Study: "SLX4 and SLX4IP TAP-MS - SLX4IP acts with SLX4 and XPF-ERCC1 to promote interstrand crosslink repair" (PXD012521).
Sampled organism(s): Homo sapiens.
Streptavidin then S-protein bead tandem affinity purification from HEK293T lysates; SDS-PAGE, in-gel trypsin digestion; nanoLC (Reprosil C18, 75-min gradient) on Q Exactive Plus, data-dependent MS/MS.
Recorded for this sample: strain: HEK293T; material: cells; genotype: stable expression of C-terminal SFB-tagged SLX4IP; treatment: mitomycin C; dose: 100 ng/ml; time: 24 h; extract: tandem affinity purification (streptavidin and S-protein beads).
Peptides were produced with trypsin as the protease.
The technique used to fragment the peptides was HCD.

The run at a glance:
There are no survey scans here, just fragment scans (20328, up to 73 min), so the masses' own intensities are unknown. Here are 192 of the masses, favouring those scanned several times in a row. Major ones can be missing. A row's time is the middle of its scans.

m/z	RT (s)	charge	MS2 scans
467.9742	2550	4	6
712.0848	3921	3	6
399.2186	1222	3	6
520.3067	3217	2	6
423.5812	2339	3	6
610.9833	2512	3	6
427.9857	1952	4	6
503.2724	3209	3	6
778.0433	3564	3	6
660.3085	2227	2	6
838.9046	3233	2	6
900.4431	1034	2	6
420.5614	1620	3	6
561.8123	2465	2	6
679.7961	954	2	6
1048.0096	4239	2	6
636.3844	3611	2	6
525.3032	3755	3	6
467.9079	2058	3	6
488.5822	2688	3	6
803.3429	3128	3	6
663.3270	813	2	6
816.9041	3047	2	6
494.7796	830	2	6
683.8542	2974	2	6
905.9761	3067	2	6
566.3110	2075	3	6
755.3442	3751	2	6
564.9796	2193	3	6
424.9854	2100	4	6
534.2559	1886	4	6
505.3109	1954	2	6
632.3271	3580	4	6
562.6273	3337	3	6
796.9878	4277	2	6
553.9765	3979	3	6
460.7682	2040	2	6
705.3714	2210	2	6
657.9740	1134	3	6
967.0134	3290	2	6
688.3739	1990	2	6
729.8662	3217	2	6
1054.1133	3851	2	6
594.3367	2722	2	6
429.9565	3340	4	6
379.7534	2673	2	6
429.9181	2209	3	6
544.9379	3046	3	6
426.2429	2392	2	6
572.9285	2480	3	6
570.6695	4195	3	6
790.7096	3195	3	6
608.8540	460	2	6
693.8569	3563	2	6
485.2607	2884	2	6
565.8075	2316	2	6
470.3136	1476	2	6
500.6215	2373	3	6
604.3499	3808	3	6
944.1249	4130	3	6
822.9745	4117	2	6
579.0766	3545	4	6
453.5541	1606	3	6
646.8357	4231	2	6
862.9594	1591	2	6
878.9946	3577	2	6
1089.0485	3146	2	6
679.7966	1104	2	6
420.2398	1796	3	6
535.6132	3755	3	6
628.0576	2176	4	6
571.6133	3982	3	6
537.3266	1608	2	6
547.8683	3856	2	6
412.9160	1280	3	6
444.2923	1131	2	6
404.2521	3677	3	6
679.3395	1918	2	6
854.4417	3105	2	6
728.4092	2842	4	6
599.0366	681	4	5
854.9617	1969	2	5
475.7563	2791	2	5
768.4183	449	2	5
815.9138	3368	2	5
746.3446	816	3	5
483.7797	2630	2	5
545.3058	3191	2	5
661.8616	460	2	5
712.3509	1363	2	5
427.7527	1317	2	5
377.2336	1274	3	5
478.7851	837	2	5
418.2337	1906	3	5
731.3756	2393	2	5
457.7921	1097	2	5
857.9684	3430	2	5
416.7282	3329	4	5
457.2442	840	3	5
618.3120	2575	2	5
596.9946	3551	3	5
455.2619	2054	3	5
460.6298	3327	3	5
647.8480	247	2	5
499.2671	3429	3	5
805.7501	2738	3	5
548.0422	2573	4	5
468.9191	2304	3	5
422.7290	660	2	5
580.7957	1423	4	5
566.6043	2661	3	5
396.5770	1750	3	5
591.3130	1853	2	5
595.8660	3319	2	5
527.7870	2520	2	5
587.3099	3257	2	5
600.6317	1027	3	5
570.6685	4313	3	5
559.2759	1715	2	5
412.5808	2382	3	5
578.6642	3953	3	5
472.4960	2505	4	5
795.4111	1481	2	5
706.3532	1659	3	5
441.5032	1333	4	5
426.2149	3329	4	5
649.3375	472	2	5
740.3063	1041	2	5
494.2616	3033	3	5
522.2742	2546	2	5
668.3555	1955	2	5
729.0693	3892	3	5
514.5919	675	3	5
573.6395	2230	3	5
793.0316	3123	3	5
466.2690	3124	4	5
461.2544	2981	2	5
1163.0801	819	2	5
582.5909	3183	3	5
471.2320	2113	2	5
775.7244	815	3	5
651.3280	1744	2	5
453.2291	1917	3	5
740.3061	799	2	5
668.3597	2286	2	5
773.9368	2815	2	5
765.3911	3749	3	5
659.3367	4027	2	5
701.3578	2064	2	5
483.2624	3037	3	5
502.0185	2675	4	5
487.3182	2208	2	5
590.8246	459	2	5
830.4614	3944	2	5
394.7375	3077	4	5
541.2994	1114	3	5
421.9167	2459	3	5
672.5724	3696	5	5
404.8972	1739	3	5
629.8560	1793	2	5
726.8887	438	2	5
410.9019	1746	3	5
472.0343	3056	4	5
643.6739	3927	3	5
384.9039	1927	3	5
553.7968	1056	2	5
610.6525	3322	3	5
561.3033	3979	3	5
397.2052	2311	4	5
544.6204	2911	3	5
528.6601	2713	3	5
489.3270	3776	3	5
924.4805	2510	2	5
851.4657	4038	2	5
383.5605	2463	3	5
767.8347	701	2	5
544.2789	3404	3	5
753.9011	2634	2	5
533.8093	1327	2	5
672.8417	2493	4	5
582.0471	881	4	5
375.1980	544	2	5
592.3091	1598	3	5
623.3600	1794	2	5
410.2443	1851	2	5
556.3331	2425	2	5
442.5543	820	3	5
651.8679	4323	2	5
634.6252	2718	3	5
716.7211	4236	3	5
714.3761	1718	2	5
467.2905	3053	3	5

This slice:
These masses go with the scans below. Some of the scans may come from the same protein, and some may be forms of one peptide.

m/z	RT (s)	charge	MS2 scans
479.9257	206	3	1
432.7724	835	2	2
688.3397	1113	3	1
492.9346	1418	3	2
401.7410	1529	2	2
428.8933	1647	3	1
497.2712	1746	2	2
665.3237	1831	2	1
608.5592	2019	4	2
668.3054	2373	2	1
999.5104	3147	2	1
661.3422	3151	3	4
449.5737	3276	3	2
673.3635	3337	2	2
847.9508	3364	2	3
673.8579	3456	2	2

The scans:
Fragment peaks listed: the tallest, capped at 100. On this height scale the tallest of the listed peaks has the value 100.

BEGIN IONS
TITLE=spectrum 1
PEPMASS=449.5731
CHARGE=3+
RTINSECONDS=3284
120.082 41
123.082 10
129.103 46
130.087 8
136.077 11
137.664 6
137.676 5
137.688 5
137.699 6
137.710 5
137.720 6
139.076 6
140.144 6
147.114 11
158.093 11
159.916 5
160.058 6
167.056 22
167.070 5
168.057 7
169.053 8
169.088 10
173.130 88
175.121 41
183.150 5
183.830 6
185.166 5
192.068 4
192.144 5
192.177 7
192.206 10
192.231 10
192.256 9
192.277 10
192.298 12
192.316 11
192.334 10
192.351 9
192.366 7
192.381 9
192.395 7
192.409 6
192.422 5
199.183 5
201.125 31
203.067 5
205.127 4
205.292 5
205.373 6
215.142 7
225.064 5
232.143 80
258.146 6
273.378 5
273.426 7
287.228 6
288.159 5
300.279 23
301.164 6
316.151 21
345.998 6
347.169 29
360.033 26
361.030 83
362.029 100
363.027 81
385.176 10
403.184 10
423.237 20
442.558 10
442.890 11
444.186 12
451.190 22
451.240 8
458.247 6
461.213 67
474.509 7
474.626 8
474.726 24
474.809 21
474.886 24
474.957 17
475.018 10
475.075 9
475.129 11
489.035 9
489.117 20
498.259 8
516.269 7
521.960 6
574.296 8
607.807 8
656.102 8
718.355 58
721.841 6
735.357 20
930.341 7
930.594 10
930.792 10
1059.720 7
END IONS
Putative peptide: SISDLIGSLNN(deam)GR
Chance of being right: 0.99
Alternatives: none in contention
Peaks accounted for:
* 175.121 = y1
* 232.143 = y2
* 347.169 = y3
* 461.213 = y4
* 574.296 = y5
* 718.355 = y7
* 201.125 = b2
* 288.159 = b3
* 403.184 = b4
* 516.269 = b5
* 158.093 = y1-NH3
* 444.186 = y4-NH3
* 385.176 = b4-H2O
* 498.259 = b5-H2O
* 173.130 = a2
* 258.146 = IGS internal
* 316.151 = ISD internal

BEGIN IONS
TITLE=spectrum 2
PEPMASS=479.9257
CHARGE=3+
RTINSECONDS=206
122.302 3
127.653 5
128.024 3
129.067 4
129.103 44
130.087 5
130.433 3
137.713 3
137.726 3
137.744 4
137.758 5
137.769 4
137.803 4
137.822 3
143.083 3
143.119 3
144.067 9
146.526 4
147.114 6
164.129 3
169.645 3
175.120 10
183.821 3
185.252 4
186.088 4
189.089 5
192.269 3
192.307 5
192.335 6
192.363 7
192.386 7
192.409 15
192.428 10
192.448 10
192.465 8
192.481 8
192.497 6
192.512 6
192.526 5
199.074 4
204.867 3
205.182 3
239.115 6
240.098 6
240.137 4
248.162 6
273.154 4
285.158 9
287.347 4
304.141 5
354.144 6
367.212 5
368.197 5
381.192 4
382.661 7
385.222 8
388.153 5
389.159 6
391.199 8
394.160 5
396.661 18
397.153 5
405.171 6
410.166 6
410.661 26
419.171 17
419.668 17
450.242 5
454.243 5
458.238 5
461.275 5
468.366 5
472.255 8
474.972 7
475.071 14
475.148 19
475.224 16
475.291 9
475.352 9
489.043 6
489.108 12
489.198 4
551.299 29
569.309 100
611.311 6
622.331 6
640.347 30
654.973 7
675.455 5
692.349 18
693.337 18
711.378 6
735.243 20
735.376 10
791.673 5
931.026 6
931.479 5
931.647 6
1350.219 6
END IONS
Putative peptide: QKVEQNAAPSHTK
Chance of being right: 0.99
Alternatives: none in contention
Peaks accounted for:
* 147.114 = y1
* 248.162 = y2
* 385.222 = y3
* 472.255 = y4
* 569.309 = y5
* 285.158 = y5^2
* 640.347 = y6
* 711.378 = y7
* 129.103 = y1-H2O
* 130.087 = y1-NH3
* 367.212 = y3-H2O
* 368.197 = y3-NH3
* 454.243 = y4-H2O
* 551.299 = y5-H2O
* 622.331 = y6-H2O
* 240.137 = b2-NH3
* 391.199 = b7-NH3^2

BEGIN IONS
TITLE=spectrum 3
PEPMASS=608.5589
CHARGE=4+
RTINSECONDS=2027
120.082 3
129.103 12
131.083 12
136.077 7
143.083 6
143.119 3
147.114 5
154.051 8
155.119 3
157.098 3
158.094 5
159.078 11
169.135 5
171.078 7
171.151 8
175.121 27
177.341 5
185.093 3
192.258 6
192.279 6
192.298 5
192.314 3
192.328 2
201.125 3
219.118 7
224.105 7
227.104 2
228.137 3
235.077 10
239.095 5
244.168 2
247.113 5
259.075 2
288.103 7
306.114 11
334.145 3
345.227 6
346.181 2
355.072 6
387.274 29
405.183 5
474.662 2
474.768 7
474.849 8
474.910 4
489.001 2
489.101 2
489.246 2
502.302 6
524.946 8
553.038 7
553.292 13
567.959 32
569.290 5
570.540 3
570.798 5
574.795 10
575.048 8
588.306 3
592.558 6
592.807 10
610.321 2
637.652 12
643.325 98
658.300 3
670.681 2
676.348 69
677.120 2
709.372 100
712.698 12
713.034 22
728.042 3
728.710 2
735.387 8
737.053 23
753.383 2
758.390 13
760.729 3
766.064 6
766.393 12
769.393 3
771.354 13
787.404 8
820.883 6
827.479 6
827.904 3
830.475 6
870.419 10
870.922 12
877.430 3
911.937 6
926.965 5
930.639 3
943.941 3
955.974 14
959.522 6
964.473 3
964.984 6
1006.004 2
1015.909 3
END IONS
Putative peptide: ASM(ox)VVPEEREGRDETNLDLVR
Chance of being right: 0.99
Alternatives: none in contention
Peaks accounted for:
* 175.121 = y1
* 387.274 = y3
* 502.302 = y4
* 830.475 = y7
* 959.522 = y8
* 524.946 = y13^3
* 567.959 = y14^3
* 643.325 = y16^3
* 676.348 = y17^3
* 709.372 = y18^3
* 758.390 = y19^3
* 159.078 = b2
* 306.114 = b3
* 405.183 = b4
* 158.094 = y1-NH3
* 955.974 = y16-NH3^2
* 288.103 = b3-H2O
* 131.083 = a2
* 592.558 = p-CH4SO^4
* 219.118 = M(ox)V-CO internal
* 227.104 = PE internal
* 228.137 = NL internal
* 235.077 = SM(ox) internal
* 247.113 = M(ox)V internal
* 334.145 = SM(ox)V internal
* 346.181 = M(ox)VV internal
* 592.807 = p-CH4SO^4 iso1

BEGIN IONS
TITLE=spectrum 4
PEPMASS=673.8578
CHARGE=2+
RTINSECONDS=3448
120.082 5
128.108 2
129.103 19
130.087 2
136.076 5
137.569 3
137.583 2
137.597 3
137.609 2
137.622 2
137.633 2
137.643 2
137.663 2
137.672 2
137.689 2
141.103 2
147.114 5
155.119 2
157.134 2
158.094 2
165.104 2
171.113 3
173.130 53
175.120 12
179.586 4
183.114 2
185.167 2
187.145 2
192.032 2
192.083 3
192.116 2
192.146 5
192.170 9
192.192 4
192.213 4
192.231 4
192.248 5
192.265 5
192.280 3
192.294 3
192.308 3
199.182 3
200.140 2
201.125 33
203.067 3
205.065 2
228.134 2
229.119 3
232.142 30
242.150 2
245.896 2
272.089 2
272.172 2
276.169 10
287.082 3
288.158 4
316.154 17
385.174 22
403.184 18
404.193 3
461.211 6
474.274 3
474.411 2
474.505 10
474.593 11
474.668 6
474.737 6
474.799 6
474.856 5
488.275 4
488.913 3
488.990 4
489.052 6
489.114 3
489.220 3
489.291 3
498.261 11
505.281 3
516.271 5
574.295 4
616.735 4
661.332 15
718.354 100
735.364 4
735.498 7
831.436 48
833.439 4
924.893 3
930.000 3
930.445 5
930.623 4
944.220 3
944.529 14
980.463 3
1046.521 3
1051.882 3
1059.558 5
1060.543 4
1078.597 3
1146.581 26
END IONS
The same neutral mass as scan 1, in a different charge state, but 3 min later. The peaks in common include that scan's b3, b4, b5, y1, y2, y4, y5 and y7.
Putative peptide: SISDLIGSLNN(deam)GR
Chance of being right: 0.95
Alternatives: SISDLIGSLN(deam)NGR [0.05]
The doubt is over which residue is modified.
Peaks accounted for (top candidate):
* 175.120 = y1
* 232.142 = y2
* 461.211 = y4
* 574.295 = y5
* 661.332 = y6
* 718.354 = y7
* 831.436 = y8
* 944.529 = y9
* 1059.558 = y10
* 1146.581 = y11
* 201.125 = b2
* 288.158 = b3
* 403.184 = b4
* 516.271 = b5
* 158.094 = y1-NH3
* 183.114 = b2-H2O
* 385.174 = b4-H2O
* 498.261 = b5-H2O
* 173.130 = a2
* 488.275 = a5
* 171.113 = IG internal
* 200.140 = LN-CO internal
* 203.067 = SD internal
* 228.134 = LN internal
* 229.119 = DL internal
* 316.154 = ISD internal

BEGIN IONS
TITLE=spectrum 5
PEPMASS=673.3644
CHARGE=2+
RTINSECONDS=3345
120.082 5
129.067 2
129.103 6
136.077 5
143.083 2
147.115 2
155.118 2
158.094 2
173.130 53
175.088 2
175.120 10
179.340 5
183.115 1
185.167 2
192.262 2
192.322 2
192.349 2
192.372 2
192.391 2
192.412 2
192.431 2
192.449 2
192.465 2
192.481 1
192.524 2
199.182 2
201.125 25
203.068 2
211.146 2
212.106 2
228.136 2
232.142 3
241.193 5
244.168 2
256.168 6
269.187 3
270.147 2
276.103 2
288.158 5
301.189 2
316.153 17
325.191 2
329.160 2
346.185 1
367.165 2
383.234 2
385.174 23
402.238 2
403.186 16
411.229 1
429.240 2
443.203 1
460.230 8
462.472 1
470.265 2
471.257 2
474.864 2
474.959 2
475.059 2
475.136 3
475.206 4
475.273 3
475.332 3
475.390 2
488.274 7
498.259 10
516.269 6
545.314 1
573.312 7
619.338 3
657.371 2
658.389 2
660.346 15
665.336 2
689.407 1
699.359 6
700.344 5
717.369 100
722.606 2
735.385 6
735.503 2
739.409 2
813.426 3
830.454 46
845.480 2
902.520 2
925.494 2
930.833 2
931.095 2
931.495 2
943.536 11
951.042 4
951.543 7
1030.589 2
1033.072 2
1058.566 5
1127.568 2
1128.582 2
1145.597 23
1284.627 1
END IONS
Compared with scan 1, this peptide measures about 0.98 Da lighter. Shared peaks include that scan's b2, b3, b4, b5, y1 and y2. Shifted by that mass: that scan's y3 to 346.185, y4 to 460.230, y5 to 573.312, y7 to 717.369.
Putative peptide: SISDLIGSLNNGR
Chance of being right: 0.99
Alternatives: none in contention
Peaks accounted for:
* 175.120 = y1
* 232.142 = y2
* 346.185 = y3
* 460.230 = y4
* 573.312 = y5
* 660.346 = y6
* 717.369 = y7
* 830.454 = y8
* 943.536 = y9
* 1058.566 = y10
* 1145.597 = y11
* 201.125 = b2
* 288.158 = b3
* 403.186 = b4
* 516.269 = b5
* 158.094 = y1-NH3
* 329.160 = y3-NH3
* 443.203 = y4-NH3
* 699.359 = y7-H2O
* 700.344 = y7-NH3
* 813.426 = y8-NH3
* 1128.582 = y11-NH3
* 183.115 = b2-H2O
* 270.147 = b3-H2O
* 385.174 = b4-H2O
* 498.259 = b5-H2O
* 173.130 = a2
* 488.274 = a5
* 203.068 = SD internal
* 228.136 = LN internal
* 316.153 = ISD internal
* 429.240 = ISDL internal

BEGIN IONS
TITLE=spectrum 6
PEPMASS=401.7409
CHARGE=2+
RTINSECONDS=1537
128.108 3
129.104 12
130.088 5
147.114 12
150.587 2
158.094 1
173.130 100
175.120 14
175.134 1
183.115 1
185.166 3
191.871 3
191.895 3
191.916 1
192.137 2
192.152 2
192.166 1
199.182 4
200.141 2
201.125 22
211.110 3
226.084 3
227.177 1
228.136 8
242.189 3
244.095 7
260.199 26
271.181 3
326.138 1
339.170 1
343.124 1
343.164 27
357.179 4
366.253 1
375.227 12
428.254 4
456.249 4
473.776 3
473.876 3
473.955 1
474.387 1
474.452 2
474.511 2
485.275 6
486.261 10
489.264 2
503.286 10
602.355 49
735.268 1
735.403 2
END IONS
Putative peptide: SLVQDLK
Chance of being right: 0.99
Alternatives: none in contention
Peaks accounted for:
* 147.114 = y1
* 260.199 = y2
* 375.227 = y3
* 503.286 = y4
* 602.355 = y5
* 201.125 = b2
* 428.254 = b4
* 129.104 = y1-H2O
* 130.088 = y1-NH3
* 242.189 = y2-H2O
* 485.275 = y4-H2O
* 486.261 = y4-NH3
* 183.115 = b2-H2O
* 173.130 = a2
* 200.141 = VQ-CO internal
* 228.136 = VQ internal
* 244.095 = QD internal
* 343.164 = VQD internal
* 357.179 = QDL internal
* 456.249 = LVQD internal

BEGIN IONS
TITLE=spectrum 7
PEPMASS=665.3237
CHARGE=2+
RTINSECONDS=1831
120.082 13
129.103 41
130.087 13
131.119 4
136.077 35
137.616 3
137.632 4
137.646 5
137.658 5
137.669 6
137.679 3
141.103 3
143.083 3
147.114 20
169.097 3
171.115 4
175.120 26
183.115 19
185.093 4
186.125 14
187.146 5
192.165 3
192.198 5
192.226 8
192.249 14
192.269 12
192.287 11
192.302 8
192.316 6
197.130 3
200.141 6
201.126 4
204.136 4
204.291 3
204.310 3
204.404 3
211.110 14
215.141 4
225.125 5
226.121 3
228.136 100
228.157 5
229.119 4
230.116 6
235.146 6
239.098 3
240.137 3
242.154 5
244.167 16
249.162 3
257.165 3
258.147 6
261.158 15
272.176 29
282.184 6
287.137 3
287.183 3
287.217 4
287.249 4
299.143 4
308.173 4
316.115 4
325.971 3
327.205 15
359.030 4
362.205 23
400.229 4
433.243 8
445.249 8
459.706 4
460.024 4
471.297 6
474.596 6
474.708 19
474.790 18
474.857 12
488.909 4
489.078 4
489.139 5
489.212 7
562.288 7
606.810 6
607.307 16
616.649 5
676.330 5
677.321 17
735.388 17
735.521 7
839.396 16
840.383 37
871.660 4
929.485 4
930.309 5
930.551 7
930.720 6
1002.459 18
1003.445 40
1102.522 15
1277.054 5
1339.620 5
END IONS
Putative peptide: none found

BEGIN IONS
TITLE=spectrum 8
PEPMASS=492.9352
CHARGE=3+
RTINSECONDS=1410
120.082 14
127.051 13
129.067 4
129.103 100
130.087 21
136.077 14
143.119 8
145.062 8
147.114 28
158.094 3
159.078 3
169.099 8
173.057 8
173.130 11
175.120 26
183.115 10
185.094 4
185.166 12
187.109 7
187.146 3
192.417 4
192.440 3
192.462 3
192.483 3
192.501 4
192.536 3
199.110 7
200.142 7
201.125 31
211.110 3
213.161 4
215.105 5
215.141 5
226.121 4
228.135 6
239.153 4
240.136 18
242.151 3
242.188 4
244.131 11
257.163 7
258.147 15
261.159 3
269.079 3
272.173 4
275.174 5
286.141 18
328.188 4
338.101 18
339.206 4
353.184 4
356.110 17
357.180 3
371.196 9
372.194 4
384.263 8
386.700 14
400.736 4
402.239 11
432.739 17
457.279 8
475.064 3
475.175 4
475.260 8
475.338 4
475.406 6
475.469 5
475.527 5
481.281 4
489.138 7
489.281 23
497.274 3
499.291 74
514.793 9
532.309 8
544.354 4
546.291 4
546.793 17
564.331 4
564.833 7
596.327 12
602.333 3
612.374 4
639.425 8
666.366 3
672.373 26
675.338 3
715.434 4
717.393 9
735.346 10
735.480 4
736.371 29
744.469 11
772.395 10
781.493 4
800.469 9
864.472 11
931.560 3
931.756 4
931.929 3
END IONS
Putative peptide: GDIVDIKGM(ox)GTVQK
Chance of being right: 0.99
Alternatives: none in contention
Peaks accounted for:
* 147.114 = y1
* 275.174 = y2
* 532.309 = y5
* 736.371 = y7
* 864.472 = y8
* 432.739 = y8^2
* 489.281 = y9^2
* 546.793 = y10^2
* 596.327 = y11^2
* 173.057 = b2
* 286.141 = b3
* 129.103 = y1-H2O
* 130.087 = y1-NH3
* 257.163 = y2-H2O
* 457.279 = y4-H2O
* 672.373 = y7-CH4SO
* 800.469 = y8-CH4SO
* 400.736 = y8-CH4SO^2
* 514.793 = y10-CH4SO^2
* 564.331 = y11-CH4SO^2
* 145.062 = a2
* 258.147 = a3
* 328.188 = DIV internal

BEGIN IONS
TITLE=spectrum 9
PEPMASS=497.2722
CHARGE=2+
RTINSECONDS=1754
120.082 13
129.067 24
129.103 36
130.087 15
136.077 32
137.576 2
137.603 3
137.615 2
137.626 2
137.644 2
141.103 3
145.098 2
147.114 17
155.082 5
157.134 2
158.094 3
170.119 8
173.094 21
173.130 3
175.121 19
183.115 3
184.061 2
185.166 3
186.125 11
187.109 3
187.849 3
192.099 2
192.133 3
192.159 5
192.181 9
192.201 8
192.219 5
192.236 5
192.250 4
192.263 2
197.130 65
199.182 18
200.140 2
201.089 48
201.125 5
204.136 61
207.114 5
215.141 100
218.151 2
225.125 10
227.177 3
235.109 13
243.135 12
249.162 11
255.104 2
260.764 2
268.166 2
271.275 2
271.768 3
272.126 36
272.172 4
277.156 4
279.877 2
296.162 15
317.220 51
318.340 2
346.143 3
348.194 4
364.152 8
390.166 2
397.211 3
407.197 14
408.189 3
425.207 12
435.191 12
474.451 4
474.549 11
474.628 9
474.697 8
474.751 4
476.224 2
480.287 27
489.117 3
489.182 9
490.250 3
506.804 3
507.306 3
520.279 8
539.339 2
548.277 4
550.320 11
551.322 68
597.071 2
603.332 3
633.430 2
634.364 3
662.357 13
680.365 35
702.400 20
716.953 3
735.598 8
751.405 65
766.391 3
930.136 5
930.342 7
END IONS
Putative peptide: EIAEAYLGK
Chance of being right: 0.99
Alternatives: none in contention
Peaks accounted for:
* 147.114 = y1
* 204.136 = y2
* 317.220 = y3
* 480.287 = y4
* 551.322 = y5
* 680.365 = y6
* 751.405 = y7
* 243.135 = b2
* 129.103 = y1-H2O
* 130.087 = y1-NH3
* 186.125 = y2-H2O
* 187.109 = y2-NH3
* 662.357 = y6-H2O
* 225.125 = b2-H2O
* 296.162 = b3-H2O
* 425.207 = b4-H2O
* 215.141 = a2
* 173.094 = AE-CO internal
* 201.089 = AE internal
* 207.114 = AY-CO internal
* 235.109 = AY internal
* 249.162 = YL-CO internal
* 272.126 = AEA internal
* 277.156 = YL internal
* 346.143 = EAY-H2O internal
* 348.194 = AYL internal
* 364.152 = EAY internal
* 435.191 = AEAY internal
* 136.077 = imm. Y

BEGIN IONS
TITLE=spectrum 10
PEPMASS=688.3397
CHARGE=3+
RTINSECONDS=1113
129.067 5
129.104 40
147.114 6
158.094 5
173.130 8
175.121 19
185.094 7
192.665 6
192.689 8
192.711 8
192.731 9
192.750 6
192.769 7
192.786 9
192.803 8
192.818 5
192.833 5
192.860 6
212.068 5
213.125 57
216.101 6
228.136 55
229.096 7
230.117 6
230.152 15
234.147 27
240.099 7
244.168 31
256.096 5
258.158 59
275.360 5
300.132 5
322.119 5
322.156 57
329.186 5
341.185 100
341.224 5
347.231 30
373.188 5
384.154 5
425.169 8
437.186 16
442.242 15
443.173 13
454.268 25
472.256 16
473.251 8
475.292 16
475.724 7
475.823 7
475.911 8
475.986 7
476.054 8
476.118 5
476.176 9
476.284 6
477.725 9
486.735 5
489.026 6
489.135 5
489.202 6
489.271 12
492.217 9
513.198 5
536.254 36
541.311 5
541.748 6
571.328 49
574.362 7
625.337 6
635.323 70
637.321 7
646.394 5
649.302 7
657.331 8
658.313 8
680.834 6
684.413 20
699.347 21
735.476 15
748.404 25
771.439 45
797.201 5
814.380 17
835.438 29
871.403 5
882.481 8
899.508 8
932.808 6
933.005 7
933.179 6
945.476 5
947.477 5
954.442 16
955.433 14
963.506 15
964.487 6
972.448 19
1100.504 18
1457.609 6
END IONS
Putative peptide: KAGGQEQN(deam)GTQQSIVVDM(ox)R
Chance of being right: 0.99
Alternatives: none in contention
Peaks accounted for:
* 175.121 = y1
* 322.156 = y2
* 437.186 = y3
* 536.254 = y4
* 635.323 = y5
* 748.404 = y6
* 835.438 = y7
* 963.506 = y8
* 442.242 = b5
* 699.347 = b7
* 814.380 = b8
* 871.403 = b9
* 972.448 = b10
* 486.735 = b10^2
* 1100.504 = b11
* 658.313 = b13^2
* 158.094 = y1-NH3
* 258.158 = y2-CH4SO
* 373.188 = y3-CH4SO
* 472.256 = y4-CH4SO
* 571.328 = y5-CH4SO
* 684.413 = y6-CH4SO
* 771.439 = y7-CH4SO
* 899.508 = y8-CH4SO
* 945.476 = y8-H2O
* 473.251 = y8-H2O^2
* 954.442 = b10-H2O
* 955.433 = b10-NH3
* 477.725 = b10-H2O^2
* 541.748 = b11-H2O^2
* 649.302 = b13-H2O^2
* 329.186 = QSI internal

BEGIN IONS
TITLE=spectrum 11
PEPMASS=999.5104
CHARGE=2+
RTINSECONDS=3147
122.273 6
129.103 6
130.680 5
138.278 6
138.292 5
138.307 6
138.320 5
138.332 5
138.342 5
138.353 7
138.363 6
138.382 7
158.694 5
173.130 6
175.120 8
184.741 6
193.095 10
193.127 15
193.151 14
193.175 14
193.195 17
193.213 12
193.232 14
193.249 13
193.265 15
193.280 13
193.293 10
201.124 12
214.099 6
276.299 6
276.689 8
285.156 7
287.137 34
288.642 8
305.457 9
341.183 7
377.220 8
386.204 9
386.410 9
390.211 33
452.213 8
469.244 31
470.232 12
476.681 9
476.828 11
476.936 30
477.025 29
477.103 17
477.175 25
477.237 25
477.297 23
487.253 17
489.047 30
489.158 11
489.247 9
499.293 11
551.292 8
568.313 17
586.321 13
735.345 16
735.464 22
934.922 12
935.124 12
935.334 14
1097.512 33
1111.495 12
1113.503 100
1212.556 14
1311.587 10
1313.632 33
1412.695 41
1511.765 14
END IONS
Putative peptide: TVTNAVVTVP(ox)AYFNDSQR
Chance of being right: 0.35
Alternatives: something else [0.65]
Peaks accounted for:
* 175.120 = y1
* 390.211 = y3
* 1113.503 = y9
* 1412.695 = y12
* 1511.765 = y13
* 201.124 = b2
* 487.253 = b5
* 586.321 = b6
* 469.244 = b5-H2O
* 470.232 = b5-NH3
* 568.313 = b6-H2O
* 173.130 = a2
* 285.156 = NAV internal
* 287.137 = TNA internal
* 386.204 = VTNA internal

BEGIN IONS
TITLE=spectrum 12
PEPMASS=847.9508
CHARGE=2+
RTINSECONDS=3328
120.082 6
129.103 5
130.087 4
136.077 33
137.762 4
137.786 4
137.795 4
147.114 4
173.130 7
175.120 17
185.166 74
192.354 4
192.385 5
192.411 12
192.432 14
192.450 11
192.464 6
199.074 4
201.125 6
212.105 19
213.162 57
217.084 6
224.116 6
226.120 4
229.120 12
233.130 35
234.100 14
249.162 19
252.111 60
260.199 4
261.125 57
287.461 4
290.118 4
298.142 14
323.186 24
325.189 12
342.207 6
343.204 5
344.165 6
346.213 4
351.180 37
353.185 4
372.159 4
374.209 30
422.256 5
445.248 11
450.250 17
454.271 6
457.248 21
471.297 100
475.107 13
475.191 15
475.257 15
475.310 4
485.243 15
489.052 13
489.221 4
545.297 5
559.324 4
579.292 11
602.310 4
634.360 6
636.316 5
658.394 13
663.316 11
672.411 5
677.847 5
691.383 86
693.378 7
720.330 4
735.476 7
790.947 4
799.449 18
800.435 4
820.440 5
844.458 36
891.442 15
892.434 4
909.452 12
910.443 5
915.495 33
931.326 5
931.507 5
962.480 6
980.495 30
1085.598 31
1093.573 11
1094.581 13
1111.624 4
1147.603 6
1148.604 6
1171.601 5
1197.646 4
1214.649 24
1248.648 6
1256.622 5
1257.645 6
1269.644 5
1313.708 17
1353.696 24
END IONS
Putative peptide: IVEPYIAW(diox)GYPNLK
Chance of being right: 0.90
Alternatives: none in contention
Peaks accounted for:
* 147.114 = y1
* 260.199 = y2
* 471.297 = y4
* 634.360 = y5
* 691.383 = y6
* 909.452 = y7
* 980.495 = y8
* 1093.573 = y9
* 1353.696 = y11
* 213.162 = b2
* 342.207 = b3
* 129.103 = y1-H2O
* 130.087 = y1-NH3
* 454.271 = y4-NH3
* 892.434 = y7-NH3
* 185.166 = a2
* 325.189 = PNL internal
* 374.209 = PYI internal
* 445.248 = PYIA internal
* 663.316 = PYIAW(diox) internal
* 136.077 = imm. Y
* 1094.581 = y9 iso1

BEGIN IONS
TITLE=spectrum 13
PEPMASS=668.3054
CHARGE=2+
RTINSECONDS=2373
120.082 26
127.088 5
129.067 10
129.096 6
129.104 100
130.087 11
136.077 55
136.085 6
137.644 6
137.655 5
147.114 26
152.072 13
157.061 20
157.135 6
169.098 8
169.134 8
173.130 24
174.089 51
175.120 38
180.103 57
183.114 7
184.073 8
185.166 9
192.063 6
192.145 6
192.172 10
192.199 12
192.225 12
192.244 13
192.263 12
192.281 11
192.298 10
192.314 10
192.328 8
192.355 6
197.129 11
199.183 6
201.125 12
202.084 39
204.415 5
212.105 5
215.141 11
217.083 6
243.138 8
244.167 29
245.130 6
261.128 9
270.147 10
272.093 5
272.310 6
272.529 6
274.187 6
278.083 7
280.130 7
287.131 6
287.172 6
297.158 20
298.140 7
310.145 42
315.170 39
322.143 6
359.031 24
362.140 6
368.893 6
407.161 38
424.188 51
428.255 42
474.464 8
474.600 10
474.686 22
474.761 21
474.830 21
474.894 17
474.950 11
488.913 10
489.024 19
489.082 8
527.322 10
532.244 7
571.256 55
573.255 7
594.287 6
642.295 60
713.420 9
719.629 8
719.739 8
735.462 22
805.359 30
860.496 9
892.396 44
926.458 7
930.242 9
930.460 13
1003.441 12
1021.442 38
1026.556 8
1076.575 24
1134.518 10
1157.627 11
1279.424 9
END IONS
Putative peptide: NSLESYAFNM(diox)K
Chance of being right: 0.90
Alternatives: none in contention
Peaks accounted for:
* 147.114 = y1
* 310.145 = y2
* 424.188 = y3
* 571.256 = y4
* 642.295 = y5
* 805.359 = y6
* 892.396 = y7
* 1021.442 = y8
* 1134.518 = y9
* 202.084 = b2
* 315.170 = b3
* 129.104 = y1-H2O
* 130.087 = y1-NH3
* 407.161 = y3-NH3
* 184.073 = b2-H2O
* 297.158 = b3-H2O
* 298.140 = b3-NH3
* 174.089 = a2
* 287.172 = a3
* 322.143 = SYA internal
* 120.082 = imm. F
* 136.077 = imm. Y

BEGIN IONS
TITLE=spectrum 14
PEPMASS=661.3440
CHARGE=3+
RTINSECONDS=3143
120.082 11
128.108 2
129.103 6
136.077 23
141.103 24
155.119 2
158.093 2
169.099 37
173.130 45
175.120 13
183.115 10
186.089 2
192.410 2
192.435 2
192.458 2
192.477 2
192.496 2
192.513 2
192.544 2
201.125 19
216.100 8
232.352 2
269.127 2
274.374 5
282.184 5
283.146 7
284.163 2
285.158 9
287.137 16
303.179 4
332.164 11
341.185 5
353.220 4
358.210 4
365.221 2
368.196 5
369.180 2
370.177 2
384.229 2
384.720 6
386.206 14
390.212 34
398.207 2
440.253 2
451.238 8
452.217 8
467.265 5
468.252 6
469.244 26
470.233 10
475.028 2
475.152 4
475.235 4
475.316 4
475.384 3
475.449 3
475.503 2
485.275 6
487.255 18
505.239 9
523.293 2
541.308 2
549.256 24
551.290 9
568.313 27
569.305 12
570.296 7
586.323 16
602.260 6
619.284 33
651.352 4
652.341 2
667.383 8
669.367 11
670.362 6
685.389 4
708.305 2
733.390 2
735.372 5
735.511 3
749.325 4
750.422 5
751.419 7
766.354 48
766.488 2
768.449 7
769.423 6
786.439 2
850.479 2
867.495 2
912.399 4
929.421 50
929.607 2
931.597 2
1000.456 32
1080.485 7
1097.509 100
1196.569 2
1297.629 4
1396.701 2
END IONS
Putative peptide: TVTNAVVTVPAYFNDSQR
Chance of being right: 0.99
Alternatives: none in contention
Peaks accounted for:
* 175.120 = y1
* 303.179 = y2
* 390.212 = y3
* 505.239 = y4
* 619.284 = y5
* 766.354 = y6
* 929.421 = y7
* 1000.456 = y8
* 1097.509 = y9
* 549.256 = y9^2
* 1196.569 = y10
* 1297.629 = y11
* 1396.701 = y12
* 201.125 = b2
* 487.255 = b5
* 586.323 = b6
* 685.389 = b7
* 786.439 = b8
* 158.093 = y1-NH3
* 602.260 = y5-NH3
* 749.325 = y6-NH3
* 912.399 = y7-NH3
* 1080.485 = y9-NH3
* 183.115 = b2-H2O
* 284.163 = b3-H2O
* 398.207 = b4-H2O
* 469.244 = b5-H2O
* 568.313 = b6-H2O
* 667.383 = b7-H2O
* 867.495 = b9-H2O
* 173.130 = a2
* 141.103 = PA-CO internal
* 169.099 = PA internal
* 186.089 = NA internal
* 216.100 = TN internal
* 269.127 = TNA-H2O internal
* 285.158 = NAV internal
* 287.137 = TNA internal
* 332.164 = PAY internal
* 384.229 = NAVV internal
* 386.206 = VTNA internal
* 708.305 = PAYFND internal
* 120.082 = imm. F
* 136.077 = imm. Y

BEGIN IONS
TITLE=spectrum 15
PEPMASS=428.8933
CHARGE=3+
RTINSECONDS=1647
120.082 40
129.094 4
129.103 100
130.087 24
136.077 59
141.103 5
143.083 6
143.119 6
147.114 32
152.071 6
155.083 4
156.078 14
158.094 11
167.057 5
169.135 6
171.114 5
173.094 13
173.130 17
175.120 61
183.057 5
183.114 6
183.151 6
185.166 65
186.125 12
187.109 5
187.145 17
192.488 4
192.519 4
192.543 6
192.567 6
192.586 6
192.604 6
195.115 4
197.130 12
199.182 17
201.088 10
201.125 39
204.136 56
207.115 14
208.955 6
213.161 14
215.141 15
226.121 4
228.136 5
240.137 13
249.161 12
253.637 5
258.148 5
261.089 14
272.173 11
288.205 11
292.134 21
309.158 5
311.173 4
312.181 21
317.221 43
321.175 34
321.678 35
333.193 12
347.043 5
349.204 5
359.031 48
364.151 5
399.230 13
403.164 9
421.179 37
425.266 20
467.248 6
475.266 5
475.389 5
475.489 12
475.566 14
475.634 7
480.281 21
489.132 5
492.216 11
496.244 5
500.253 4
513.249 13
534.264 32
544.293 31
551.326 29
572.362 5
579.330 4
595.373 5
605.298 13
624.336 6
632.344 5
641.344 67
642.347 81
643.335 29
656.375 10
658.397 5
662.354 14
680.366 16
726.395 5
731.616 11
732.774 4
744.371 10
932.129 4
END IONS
Relative to scan 9, the neutral mass is about 291.13 Da heavier. The peaks in common include scan 9's y1, y2, y3, y4, y5 and y6. Shifted by that mass: that scan's b2 to 534.264 (b4 here).
Putative peptide: M(diox)KEIAEAYLGK
Chance of being right: 0.85
Alternatives: something else [0.15]
Peaks accounted for:
* 147.114 = y1
* 204.136 = y2
* 317.221 = y3
* 480.281 = y4
* 551.326 = y5
* 680.366 = y6
* 292.134 = b2
* 421.179 = b3
* 534.264 = b4
* 605.298 = b5
* 129.103 = y1-H2O
* 130.087 = y1-NH3
* 186.125 = y2-H2O
* 187.109 = y2-NH3
* 662.354 = y6-H2O
* 403.164 = b3-H2O
* 364.151 = EAY internal
* 136.077 = imm. Y

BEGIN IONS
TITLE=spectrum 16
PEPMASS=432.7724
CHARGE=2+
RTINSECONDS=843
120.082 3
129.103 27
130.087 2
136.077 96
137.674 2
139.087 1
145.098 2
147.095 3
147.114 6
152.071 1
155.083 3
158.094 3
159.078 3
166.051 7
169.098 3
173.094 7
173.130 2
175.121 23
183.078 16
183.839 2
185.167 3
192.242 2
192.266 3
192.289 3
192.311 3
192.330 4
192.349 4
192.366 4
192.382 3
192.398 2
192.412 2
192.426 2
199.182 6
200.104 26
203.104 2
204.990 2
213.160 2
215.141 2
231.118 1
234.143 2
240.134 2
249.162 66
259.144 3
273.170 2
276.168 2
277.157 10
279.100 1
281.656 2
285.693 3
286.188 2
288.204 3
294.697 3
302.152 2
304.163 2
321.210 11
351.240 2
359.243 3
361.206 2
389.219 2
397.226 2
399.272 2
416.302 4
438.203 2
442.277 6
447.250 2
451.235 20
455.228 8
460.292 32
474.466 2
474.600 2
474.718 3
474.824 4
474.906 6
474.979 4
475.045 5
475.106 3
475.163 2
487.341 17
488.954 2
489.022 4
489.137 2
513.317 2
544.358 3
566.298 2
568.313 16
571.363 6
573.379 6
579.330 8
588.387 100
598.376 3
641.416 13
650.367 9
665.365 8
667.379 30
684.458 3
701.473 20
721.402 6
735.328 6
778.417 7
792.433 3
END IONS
Putative peptide: YLTALRK
Chance of being right: 0.95
Alternatives: none in contention
Peaks accounted for:
* 147.114 = y1
* 416.302 = y3
* 487.341 = y4
* 588.387 = y5
* 294.697 = y5^2
* 701.473 = y6
* 351.240 = y6^2
* 277.157 = b2
* 129.103 = y1-H2O
* 130.087 = y1-NH3
* 286.188 = y2-NH3
* 399.272 = y3-NH3
* 571.363 = y5-NH3
* 285.693 = y5-H2O^2
* 259.144 = b2-H2O
* 249.162 = a2
* 145.098 = TA-CO internal
* 155.083 = TA-H2O internal
* 173.094 = TA internal
* 215.141 = LT internal
* 136.077 = imm. Y

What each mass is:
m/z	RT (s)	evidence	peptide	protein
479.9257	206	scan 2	QKVEQNAAPSHTK	MRPS11
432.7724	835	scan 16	YLTALRK	ERCC4
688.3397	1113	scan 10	KAGGQEQN(deam)GTQQSIVVDM(ox)R	ERCC4
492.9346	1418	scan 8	GDIVDIKGM(ox)GTVQK	RPL21
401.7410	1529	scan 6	SLVQDLK	ERCC4 (or a close relative)
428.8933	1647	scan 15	M(diox)KEIAEAYLGK	HSPA8
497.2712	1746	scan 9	EIAEAYLGK	HSPA8
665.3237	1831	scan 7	no label	-
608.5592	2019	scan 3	ASM(ox)VVPEEREGRDETNLDLVR	ERCC4
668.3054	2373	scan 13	NSLESYAFNM(diox)K	HSPA8
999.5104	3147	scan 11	TVTNAVVTVP(ox)AYFNDSQR (only a guess)	HSPA8, if the peptide is right
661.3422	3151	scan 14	TVTNAVVTVPAYFNDSQR	HSPA8
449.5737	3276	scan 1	SISDLIGSLNN(deam)GR	ERCC4
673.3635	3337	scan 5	SISDLIGSLNNGR	ERCC4
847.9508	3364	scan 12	IVEPYIAW(diox)GYPNLK	RPL7
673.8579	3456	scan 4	SISDLIGSLNN(deam)GR (site uncertain)	ERCC4

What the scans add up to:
- Scans 1, 3, 4, 5, 6, 10 and 16: 5 peptides of DNA repair endonuclease XPF (ERCC4, Q92889). These scans cover residues 283-289, 619-625, 638-658, 671-689 and 728-740 of its 916 residues. 1 of the peptides could also come from a close relative.
- Scans 9, 13, 14 and 15: 4 peptides of Heat shock cognate 71 kDa protein (HSPA8, P11142). These scans cover residues 127-155 and 540-550 of its 646 residues. Scan 11 may belong here too.